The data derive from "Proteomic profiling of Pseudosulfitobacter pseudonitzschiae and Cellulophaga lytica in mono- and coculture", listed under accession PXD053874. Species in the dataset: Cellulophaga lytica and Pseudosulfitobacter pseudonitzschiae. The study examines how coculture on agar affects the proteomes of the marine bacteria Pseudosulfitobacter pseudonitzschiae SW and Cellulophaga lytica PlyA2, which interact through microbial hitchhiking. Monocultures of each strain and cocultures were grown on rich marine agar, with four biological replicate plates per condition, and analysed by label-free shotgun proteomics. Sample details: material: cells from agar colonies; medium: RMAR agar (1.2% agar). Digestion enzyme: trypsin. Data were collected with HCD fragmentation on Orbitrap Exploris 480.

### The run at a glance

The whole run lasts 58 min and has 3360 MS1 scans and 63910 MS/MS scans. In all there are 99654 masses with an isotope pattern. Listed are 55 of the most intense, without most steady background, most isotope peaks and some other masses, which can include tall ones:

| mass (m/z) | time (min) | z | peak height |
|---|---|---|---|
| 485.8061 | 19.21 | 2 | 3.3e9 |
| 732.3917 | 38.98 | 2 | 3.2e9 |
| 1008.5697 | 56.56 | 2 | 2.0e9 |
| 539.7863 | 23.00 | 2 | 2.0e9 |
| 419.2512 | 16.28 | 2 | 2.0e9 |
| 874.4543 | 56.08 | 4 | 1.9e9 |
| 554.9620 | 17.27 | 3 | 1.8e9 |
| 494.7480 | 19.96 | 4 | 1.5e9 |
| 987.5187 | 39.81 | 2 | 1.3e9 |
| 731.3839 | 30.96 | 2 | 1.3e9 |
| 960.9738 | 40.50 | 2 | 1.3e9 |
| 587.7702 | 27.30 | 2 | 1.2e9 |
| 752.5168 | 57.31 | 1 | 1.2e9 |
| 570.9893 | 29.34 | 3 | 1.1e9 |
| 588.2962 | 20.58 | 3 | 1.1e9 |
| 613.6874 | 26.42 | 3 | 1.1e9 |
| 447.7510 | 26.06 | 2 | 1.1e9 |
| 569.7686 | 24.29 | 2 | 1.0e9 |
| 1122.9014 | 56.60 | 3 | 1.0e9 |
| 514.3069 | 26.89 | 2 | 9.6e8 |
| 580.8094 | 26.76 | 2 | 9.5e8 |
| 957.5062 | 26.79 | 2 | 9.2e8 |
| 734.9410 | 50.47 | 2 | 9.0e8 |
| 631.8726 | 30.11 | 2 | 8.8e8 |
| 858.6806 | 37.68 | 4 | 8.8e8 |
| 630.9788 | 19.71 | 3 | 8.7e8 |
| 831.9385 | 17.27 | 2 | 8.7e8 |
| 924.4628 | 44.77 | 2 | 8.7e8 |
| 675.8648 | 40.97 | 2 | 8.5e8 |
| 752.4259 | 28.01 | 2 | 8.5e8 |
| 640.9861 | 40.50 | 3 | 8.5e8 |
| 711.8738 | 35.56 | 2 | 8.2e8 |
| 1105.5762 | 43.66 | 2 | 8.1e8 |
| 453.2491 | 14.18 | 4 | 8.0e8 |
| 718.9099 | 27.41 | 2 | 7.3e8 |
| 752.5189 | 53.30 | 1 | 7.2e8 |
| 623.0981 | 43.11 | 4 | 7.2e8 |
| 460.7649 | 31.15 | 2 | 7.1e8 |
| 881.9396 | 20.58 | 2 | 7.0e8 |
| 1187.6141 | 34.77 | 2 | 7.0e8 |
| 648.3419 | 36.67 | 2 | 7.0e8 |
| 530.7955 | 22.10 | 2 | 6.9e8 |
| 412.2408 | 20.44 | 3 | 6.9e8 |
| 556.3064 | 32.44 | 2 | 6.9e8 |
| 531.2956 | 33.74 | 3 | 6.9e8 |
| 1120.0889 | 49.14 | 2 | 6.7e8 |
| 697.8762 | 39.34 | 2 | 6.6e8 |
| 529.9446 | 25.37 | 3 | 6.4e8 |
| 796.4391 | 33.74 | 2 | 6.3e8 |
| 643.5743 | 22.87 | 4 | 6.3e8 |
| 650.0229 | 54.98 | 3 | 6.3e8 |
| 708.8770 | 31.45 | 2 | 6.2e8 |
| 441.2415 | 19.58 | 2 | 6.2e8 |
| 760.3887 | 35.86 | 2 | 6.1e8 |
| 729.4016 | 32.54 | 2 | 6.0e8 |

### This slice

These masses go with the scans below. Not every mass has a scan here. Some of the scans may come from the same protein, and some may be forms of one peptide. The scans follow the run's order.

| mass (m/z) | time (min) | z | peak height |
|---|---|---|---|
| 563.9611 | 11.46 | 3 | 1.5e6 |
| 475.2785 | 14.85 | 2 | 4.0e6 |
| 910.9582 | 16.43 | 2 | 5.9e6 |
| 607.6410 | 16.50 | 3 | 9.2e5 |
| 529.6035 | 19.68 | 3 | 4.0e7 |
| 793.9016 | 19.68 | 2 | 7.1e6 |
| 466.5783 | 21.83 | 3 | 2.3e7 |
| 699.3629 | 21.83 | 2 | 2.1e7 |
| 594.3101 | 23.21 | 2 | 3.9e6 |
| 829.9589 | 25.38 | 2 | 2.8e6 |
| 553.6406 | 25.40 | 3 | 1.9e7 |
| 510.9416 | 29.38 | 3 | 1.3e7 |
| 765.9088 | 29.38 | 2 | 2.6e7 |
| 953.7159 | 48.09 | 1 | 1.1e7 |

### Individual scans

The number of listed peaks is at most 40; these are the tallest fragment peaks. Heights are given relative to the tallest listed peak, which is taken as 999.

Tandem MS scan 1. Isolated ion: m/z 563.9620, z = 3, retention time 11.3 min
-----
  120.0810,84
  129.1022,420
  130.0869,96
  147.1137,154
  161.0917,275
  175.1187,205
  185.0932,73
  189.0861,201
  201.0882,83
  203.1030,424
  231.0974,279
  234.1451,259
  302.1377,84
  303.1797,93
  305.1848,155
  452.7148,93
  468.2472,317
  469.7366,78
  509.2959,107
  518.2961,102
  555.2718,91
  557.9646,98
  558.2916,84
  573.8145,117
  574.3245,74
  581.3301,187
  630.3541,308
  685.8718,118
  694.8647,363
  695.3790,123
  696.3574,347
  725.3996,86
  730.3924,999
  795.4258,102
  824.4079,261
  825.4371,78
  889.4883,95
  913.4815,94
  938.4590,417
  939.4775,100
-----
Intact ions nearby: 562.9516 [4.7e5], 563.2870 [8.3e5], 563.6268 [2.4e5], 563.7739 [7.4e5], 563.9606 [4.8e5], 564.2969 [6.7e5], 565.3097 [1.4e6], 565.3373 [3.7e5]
Ion assignments: 175.1187 is y1+ +R; 518.2961 is y4+ +EIT; 889.4883 is y7+ +ENK; 509.2959 is y8++ +K; 573.8145 is y9++ +E; 630.3541 is y10++ +I; 694.8647 is y11++ +E; 730.3924 is y12++ +A; 231.0974 is b2+ +TE; 302.1377 is b3+ +A; 685.8718 is y11-H2O++; 203.1030 is a2+; 557.9646 is parent-H2O+++; 558.2916 is parent-NH3+++; 201.0882 is internal EA
Best candidate: TEAEIEKENKEITR
ID confidence: near certain
From: (P)ppGpp synthetase I, SpoT/RelA (Celly_0277, F0RH74)

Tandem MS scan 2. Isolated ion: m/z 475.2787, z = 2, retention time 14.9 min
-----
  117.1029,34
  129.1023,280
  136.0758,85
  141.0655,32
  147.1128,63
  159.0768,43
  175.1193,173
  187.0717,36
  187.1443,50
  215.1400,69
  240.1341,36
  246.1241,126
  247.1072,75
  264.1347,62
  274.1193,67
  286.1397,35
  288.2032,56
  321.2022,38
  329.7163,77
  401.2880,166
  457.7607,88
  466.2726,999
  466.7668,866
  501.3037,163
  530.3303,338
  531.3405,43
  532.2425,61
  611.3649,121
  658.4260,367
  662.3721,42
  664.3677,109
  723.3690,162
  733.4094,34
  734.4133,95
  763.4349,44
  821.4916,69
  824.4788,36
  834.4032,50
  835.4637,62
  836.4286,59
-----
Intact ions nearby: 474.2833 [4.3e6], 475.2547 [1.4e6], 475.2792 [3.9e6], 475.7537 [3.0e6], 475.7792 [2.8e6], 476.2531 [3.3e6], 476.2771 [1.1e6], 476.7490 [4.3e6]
Ion assignments: 175.1193 is y1+ +R; 288.2032 is y2+ +L; 401.2880 is y3+ +L; 530.3303 is y4+ +E; 658.4260 is y5+ +K; 329.7163 is y5++; 821.4916 is y6+ +Y; 321.2022 is y5-NH3++; 274.1193 is b2-H2O+; 532.2425 is b4-NH3+; 264.1347 is a2+; 466.2726 is parent-H2O++; 466.7668 is parent-NH3++; 136.0758 is imm(Y)
Best candidate: QYKELLR
ID confidence: near certain
From: (P)ppGpp synthetase I, SpoT/RelA (Celly_0277, F0RH74)

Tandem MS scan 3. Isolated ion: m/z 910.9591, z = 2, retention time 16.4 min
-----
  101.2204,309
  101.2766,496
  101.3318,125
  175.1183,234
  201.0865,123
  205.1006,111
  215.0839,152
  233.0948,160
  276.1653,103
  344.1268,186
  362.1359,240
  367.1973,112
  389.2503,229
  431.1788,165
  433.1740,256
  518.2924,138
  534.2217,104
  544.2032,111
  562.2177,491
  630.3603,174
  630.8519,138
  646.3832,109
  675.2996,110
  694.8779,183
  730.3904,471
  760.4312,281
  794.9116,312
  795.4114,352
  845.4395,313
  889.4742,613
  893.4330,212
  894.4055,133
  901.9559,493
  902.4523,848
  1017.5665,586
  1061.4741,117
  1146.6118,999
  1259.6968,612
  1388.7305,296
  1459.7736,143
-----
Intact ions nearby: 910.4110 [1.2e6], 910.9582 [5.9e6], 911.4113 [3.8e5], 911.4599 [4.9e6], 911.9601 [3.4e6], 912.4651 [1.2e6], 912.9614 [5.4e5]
Against scan 1, this peptide measures about 131.04 Da heavier. Shared peaks include that scan's y1+, y4+, y7+, y11++ and y12++. Shifted by that mass: that scan's b2+ to 362.1359 (b3+ here), b3+ to 433.1740 (b4+ here).
Ion assignments: 175.1183 is y1+ +R; 276.1653 is y2+ +T; 389.2503 is y3+ +I; 518.2924 is y4+ +E; 646.3832 is y5+ +K; 760.4312 is y6+ +N; 889.4742 is y7+ +E; 1017.5665 is y8+ +K; 1146.6118 is y9+ +E; 1259.6968 is y10+ +I; 1388.7305 is y11+ +E; 694.8779 is y11++; 1459.7736 is y12+ +A; 730.3904 is y12++; 794.9116 is y13++ +E; 845.4395 is y14++ +T; 233.0948 is b2+ +MT; 362.1359 is b3+ +E; 433.1740 is b4+ +A; 562.2177 is b5+ +E; 675.2996 is b6+ +I; 1061.4741 is b9+ +EKE; 215.0839 is b2-H2O+; 344.1268 is b3-H2O+; 544.2032 is b5-H2O+; 205.1006 is a2+; 534.2217 is a5+; 901.9559 is parent-H2O++; 902.4523 is parent-NH3++; 201.0865 is internal EA; 431.1788 is internal TEAE; 795.4114 is y13++ iso1
Best candidate: MTEAEIEKENKEITR
ID confidence: near certain
From: (P)ppGpp synthetase I, SpoT/RelA (Celly_0277, F0RH74)

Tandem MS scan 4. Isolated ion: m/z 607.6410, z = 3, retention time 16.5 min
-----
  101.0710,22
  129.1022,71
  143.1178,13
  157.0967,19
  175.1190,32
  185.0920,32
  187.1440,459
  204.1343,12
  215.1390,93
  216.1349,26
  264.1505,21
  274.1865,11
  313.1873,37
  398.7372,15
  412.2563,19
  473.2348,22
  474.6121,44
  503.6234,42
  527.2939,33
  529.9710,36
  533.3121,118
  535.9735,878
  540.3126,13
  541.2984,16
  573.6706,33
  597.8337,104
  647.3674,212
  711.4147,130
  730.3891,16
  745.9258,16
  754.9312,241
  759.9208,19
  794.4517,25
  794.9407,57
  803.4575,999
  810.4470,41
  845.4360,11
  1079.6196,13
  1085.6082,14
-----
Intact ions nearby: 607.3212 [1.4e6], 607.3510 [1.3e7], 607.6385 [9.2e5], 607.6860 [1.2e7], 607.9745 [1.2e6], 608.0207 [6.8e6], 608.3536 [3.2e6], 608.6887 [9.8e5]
The same neutral mass as scan 3, at another charge and at about the same time. Recurring here: scan 3's y1+, y12++ and y14++.
Ion assignments: 175.1190 is y1+ +R; 730.3891 is y12++; 845.4360 is y14++ +TE
Best candidate: MTEAEIEKENKEITR
ID confidence: toss-up
From: (P)ppGpp synthetase I, SpoT/RelA (Celly_0277, F0RH74), if the peptide is right

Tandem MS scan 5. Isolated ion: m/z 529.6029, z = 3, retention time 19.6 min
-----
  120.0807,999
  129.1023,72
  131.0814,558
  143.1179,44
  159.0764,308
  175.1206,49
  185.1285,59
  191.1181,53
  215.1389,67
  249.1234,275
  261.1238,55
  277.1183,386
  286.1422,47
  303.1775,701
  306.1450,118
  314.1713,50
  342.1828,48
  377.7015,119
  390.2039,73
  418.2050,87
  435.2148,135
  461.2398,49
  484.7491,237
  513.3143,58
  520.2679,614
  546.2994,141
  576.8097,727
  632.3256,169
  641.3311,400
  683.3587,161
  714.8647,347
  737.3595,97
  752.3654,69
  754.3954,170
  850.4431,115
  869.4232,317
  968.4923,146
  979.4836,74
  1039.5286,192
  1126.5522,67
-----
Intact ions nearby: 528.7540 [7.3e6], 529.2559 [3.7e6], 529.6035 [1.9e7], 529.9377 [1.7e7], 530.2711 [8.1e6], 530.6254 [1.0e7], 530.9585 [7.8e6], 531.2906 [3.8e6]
Ion assignments: 175.1206 is y1+ +R; 303.1775 is y2+ +Q; 418.2050 is y3+ +D; 546.2994 is y4+ +K; 683.3587 is y5+ +H; 342.1828 is y5++; 754.3954 is y6+ +A; 377.7015 is y6++; 869.4232 is y7+ +D; 435.2148 is y7++; 968.4923 is y8+ +V; 484.7491 is y8++; 1039.5286 is y9+ +A; 520.2679 is y9++; 576.8097 is y10++ +I; 641.3311 is y11++ +E; 714.8647 is y12++ +F; 159.0764 is b2+ +SA; 306.1450 is b3+ +F; 632.3256 is y11-H2O++; 131.0814 is a2+; 185.1285 is internal IA; 249.1234 is internal FE-CO; 277.1183 is internal FE; 286.1422 is internal AVD; 314.1713 is internal EIA; 390.2039 is internal FEI; 461.2398 is internal AFEI; 120.0807 is imm(F)
Best candidate: SAFEIAVDAHKDQR
ID confidence: near certain
From: (P)ppGpp synthetase I, SpoT/RelA (Celly_0277, F0RH74)

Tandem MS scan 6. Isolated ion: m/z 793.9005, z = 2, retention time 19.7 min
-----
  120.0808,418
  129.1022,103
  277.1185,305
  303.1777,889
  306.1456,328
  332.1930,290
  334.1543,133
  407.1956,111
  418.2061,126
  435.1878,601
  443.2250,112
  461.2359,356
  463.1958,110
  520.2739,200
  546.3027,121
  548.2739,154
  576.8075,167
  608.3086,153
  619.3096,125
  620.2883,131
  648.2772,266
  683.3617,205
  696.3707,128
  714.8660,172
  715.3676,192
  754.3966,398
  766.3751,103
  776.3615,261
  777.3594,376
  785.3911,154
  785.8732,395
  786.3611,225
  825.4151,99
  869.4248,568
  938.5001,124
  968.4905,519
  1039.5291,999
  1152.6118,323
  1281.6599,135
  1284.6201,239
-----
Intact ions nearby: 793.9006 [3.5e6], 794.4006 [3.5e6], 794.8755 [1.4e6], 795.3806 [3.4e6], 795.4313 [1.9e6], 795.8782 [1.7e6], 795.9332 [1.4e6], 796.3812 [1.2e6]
The same neutral mass as scan 5, at another charge and at about the same time. The peaks in common include scan 5's y5+, y6+, y7+, y8+, y9+, y9++, y10++ and y12++.
Ion assignments: 303.1777 is y2+ +QR; 418.2061 is y3+ +D; 546.3027 is y4+ +K; 683.3617 is y5+ +H; 754.3966 is y6+ +A; 869.4248 is y7+ +D; 968.4905 is y8+ +V; 1039.5291 is y9+ +A; 520.2739 is y9++; 1152.6118 is y10+ +I; 576.8075 is y10++; 1281.6599 is y11+ +E; 714.8660 is y12++ +F; 306.1456 is b3+ +SAF; 435.1878 is b4+ +E; 548.2739 is b5+ +I; 619.3096 is b6+ +A; 1284.6201 is b12+; 407.1956 is a4+; 785.3911 is parent-NH3++; 277.1185 is internal FE; 120.0808 is imm(F); 715.3676 is y12++ iso1
Best candidate: SAFEIAVDAHKDQR
ID confidence: near certain
From: (P)ppGpp synthetase I, SpoT/RelA (Celly_0277, F0RH74)

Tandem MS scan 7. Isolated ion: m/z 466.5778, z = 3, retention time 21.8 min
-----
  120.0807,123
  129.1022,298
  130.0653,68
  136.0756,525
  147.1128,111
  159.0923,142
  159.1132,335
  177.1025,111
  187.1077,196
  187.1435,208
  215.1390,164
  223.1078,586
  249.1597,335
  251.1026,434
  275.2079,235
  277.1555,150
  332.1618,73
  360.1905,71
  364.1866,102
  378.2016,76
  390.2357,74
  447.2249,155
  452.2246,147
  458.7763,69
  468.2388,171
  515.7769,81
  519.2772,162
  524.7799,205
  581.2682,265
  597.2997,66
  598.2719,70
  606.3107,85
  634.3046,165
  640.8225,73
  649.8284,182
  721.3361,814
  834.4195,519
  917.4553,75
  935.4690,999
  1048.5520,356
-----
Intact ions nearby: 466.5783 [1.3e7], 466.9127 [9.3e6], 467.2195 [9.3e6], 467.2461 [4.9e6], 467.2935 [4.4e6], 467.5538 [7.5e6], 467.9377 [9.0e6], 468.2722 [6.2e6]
Ion assignments: 147.1128 is y1+ +K; 275.2079 is y2+ +K; 390.2357 is y3+ +D; 519.2772 is y4+ +E; 634.3046 is y5+ +D; 721.3361 is y6+ +S; 834.4195 is y7+ +L; 935.4690 is y8+ +T; 468.2388 is y8++; 1048.5520 is y9+ +L; 524.7799 is y9++; 606.3107 is y10++ +Y; 649.8284 is y11++ +S; 187.1077 is b2+ +VS; 129.1022 is y1-H2O+; 917.4553 is y8-H2O+; 515.7769 is y9-H2O++; 640.8225 is y11-H2O++; 332.1618 is b3-H2O+; 159.1132 is a2+; 187.1435 is internal LT-CO; 215.1390 is internal LT; 223.1078 is internal SY-CO; 249.1597 is internal YL-CO; 251.1026 is internal SY; 277.1555 is internal YL; 360.1905 is internal YLT-H2O; 364.1866 is internal SYL; 378.2016 is internal YLT; 136.0756 is imm(Y)
Best candidate: VSYLTLSDEDKK
ID confidence: near certain
From: (P)ppGpp synthetase I, SpoT/RelA (Celly_0277, F0RH74)

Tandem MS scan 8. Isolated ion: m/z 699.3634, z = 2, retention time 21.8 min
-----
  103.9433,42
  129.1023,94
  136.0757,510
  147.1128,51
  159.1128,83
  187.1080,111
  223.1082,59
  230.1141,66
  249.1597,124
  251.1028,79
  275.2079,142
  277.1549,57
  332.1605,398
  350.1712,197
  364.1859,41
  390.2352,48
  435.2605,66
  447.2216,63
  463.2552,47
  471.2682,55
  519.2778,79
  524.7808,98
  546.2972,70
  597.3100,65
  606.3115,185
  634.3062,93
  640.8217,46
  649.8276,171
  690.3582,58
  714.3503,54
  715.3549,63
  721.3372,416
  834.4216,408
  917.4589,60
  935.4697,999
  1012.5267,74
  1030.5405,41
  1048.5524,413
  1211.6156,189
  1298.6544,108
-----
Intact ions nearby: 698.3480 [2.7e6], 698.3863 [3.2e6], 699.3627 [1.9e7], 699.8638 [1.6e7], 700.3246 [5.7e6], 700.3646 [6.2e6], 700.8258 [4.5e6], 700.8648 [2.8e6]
Same neutral mass as scan 7, in a different charge state and at about the same time. The peaks in common include scan 7's y5+, y6+, y7+, y8+, y9+, y9++, y10++ and y11++.
Ion assignments: 147.1128 is y1+ +K; 275.2079 is y2+ +K; 390.2352 is y3+ +D; 519.2778 is y4+ +E; 634.3062 is y5+ +D; 721.3372 is y6+ +S; 834.4216 is y7+ +L; 935.4697 is y8+ +T; 1048.5524 is y9+ +L; 524.7808 is y9++; 1211.6156 is y10+ +Y; 606.3115 is y10++; 1298.6544 is y11+ +S; 649.8276 is y11++; 187.1080 is b2+ +VS; 350.1712 is b3+ +Y; 463.2552 is b4+ +L; 129.1023 is y1-H2O+; 917.4589 is y8-H2O+; 1030.5405 is y9-H2O+; 597.3100 is y10-H2O++; 640.8217 is y11-H2O++; 332.1605 is b3-H2O+; 546.2972 is b5-H2O+; 159.1128 is a2+; 435.2605 is a4+; 690.3582 is parent-H2O++; 223.1082 is internal SY-CO; 249.1597 is internal YL-CO; 251.1028 is internal SY; 277.1549 is internal YL; 364.1859 is internal SYL; 136.0757 is imm(Y)
Best candidate: VSYLTLSDEDKK
ID confidence: near certain
From: (P)ppGpp synthetase I, SpoT/RelA (Celly_0277, F0RH74)

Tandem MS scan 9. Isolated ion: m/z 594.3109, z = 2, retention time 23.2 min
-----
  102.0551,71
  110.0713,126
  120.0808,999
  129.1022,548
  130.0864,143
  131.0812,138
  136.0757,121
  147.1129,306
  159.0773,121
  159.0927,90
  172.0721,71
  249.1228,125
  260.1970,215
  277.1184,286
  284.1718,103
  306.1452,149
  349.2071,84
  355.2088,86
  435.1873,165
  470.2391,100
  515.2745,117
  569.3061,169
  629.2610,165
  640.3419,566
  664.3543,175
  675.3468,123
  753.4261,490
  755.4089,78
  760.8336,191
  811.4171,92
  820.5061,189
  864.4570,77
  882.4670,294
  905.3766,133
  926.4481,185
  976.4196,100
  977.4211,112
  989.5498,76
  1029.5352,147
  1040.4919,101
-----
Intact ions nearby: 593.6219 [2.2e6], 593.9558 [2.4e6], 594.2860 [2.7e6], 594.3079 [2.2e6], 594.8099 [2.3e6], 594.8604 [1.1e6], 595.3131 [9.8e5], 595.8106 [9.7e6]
Relative to scan 6, the neutral mass is about 399.18 Da lighter. Shared peaks include scan 6's b3+ and b4+. Moved by the same mass: scan 6's y6+ to 355.2088 (y3+ here), y7+ to 470.2391 (y4+ here), y8+ to 569.3061 (y5+ here), y9+ to 640.3419 (y6+ here), y10+ to 753.4261 (y7+ here).
Ion assignments: 147.1129 is y1+ +K; 284.1718 is y2+ +H; 355.2088 is y3+ +A; 470.2391 is y4+ +D; 569.3061 is y5+ +V; 640.3419 is y6+ +A; 753.4261 is y7+ +I; 882.4670 is y8+ +E; 1029.5352 is y9+ +F; 515.2745 is y9++; 159.0773 is b2+ +SA; 306.1452 is b3+ +F; 435.1873 is b4+ +E; 129.1022 is y1-H2O+; 130.0864 is y1-NH3+; 864.4570 is y8-H2O+; 131.0812 is a2+; 249.1228 is internal FE-CO; 277.1184 is internal FE; 102.0551 is imm(E); 110.0713 is imm(H); 120.0808 is imm(F)
Best candidate: SAFEIAVDAHK
ID confidence: near certain
From: (P)ppGpp synthetase I, SpoT/RelA (Celly_0277, F0RH74)

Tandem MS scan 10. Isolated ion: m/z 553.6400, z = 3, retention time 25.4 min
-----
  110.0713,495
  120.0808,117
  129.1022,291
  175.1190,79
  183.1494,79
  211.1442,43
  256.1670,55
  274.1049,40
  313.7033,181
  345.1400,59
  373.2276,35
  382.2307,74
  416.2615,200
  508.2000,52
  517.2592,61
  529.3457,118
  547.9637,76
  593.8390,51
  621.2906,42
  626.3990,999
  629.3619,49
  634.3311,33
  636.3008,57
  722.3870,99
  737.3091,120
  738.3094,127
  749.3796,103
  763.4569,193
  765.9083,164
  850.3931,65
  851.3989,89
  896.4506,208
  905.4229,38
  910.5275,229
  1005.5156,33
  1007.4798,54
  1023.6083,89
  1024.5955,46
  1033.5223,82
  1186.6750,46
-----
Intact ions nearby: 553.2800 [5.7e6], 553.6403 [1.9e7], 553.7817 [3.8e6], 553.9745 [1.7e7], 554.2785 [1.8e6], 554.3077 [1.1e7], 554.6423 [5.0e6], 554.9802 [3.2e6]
Ion assignments: 175.1190 is y1+ +R; 416.2615 is y4+ +AVA; 529.3457 is y5+ +I; 626.3990 is y6+ +P; 313.7033 is y6++; 763.4569 is y7+ +H; 382.2307 is y7++; 910.5275 is y8+ +F; 1023.6083 is y9+ +I; 1186.6750 is y10+ +Y; 593.8390 is y10++; 629.3619 is y11++ +A; 722.3870 is y13++ +GE; 765.9083 is y14++ +S; 636.3008 is b6+; 749.3796 is b7+ +I; 896.4506 is b8+ +F; 517.2592 is b9++ +H; 547.9637 is parent-NH3+++; 183.1494 is internal PI-CO; 211.1442 is internal PI; 274.1049 is internal SGE; 345.1400 is internal SGEA; 110.0713 is imm(H); 120.0808 is imm(F)
Best candidate: KSGEAYIFHPIAVAR
ID confidence: near certain
From: (P)ppGpp synthetase I, SpoT/RelA (Celly_0277, F0RH74)

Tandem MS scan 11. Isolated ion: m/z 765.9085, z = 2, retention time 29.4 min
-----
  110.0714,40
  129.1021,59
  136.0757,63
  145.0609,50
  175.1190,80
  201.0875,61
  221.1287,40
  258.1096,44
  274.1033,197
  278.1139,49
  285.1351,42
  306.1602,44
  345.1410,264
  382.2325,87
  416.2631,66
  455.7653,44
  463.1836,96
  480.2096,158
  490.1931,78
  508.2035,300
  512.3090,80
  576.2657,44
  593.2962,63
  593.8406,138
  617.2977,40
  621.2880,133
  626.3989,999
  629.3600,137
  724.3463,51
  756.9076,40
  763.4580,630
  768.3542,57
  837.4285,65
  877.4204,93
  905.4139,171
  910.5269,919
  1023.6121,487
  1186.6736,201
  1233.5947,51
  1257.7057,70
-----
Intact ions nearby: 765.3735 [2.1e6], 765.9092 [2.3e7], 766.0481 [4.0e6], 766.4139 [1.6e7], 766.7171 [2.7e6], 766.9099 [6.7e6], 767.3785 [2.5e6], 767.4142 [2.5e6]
Against scan 10, this peptide measures about 128.10 Da lighter. Recurring here: scan 10's y6+, y7+, y7++, y8+, y9+, y10+, y10++ and y11++. Moved by the same mass: scan 10's b6+ to 508.2035 (b5+ here), b7+ to 621.2880 (b6+ here), b8+ to 768.3542 (b7+ here).
Ion assignments: 175.1190 is y1+ +R; 416.2631 is y4+ +AVA; 626.3989 is y6+ +PI; 763.4580 is y7+ +H; 382.2325 is y7++; 910.5269 is y8+ +F; 455.7653 is y8++; 1023.6121 is y9+ +I; 512.3090 is y9++; 1186.6736 is y10+ +Y; 593.8406 is y10++; 1257.7057 is y11+ +A; 629.3600 is y11++; 145.0609 is b2+ +SG; 274.1033 is b3+ +E; 345.1410 is b4+ +A; 508.2035 is b5+ +Y; 621.2880 is b6+ +I; 768.3542 is b7+ +F; 905.4139 is b8+ +H; 490.1931 is b5-H2O+; 480.2096 is a5+; 593.2962 is a6+; 877.4204 is a8+; 756.9076 is parent-H2O++; 201.0875 is internal EA; 258.1096 is internal GEA; 285.1351 is internal FH; 110.0714 is imm(H); 136.0757 is imm(Y)
Best candidate: SGEAYIFHPIAVAR
ID confidence: near certain
From: (P)ppGpp synthetase I, SpoT/RelA (Celly_0277, F0RH74)

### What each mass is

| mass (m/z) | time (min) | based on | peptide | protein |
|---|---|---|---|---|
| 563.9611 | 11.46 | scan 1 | TEAEIEKENKEITR | (P)ppGpp synthetase I, SpoT/RelA (F0RH74) |
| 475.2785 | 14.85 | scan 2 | QYKELLR | (P)ppGpp synthetase I, SpoT/RelA (F0RH74) |
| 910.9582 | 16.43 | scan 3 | MTEAEIEKENKEITR | (P)ppGpp synthetase I, SpoT/RelA (F0RH74) |
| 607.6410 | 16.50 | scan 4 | MTEAEIEKENKEITR (uncertain) | (P)ppGpp synthetase I, SpoT/RelA (F0RH74), if the peptide is right |
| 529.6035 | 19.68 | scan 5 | SAFEIAVDAHKDQR | (P)ppGpp synthetase I, SpoT/RelA (F0RH74) |
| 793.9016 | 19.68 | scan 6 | SAFEIAVDAHKDQR | (P)ppGpp synthetase I, SpoT/RelA (F0RH74) |
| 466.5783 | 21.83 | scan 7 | VSYLTLSDEDKK | (P)ppGpp synthetase I, SpoT/RelA (F0RH74) |
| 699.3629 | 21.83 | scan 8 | VSYLTLSDEDKK | (P)ppGpp synthetase I, SpoT/RelA (F0RH74) |
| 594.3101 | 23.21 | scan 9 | SAFEIAVDAHK | (P)ppGpp synthetase I, SpoT/RelA (F0RH74) |
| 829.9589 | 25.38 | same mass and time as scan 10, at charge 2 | KSGEAYIFHPIAVAR | (P)ppGpp synthetase I, SpoT/RelA (F0RH74) |
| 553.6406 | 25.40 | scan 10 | KSGEAYIFHPIAVAR | (P)ppGpp synthetase I, SpoT/RelA (F0RH74) |
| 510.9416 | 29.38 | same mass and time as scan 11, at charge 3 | SGEAYIFHPIAVAR | (P)ppGpp synthetase I, SpoT/RelA (F0RH74) |
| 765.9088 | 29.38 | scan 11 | SGEAYIFHPIAVAR | (P)ppGpp synthetase I, SpoT/RelA (F0RH74) |
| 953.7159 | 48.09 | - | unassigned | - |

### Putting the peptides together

- Scans 1, 2, 3, 5, 6, 7, 8, 9, 10 and 11: 8 peptides of (P)ppGpp synthetase I, SpoT/RelA (Celly_0277, F0RH74). These scans cover residues 1-34, 38-51 and 53-67 of its 734 residues. Scan 4 may belong here too.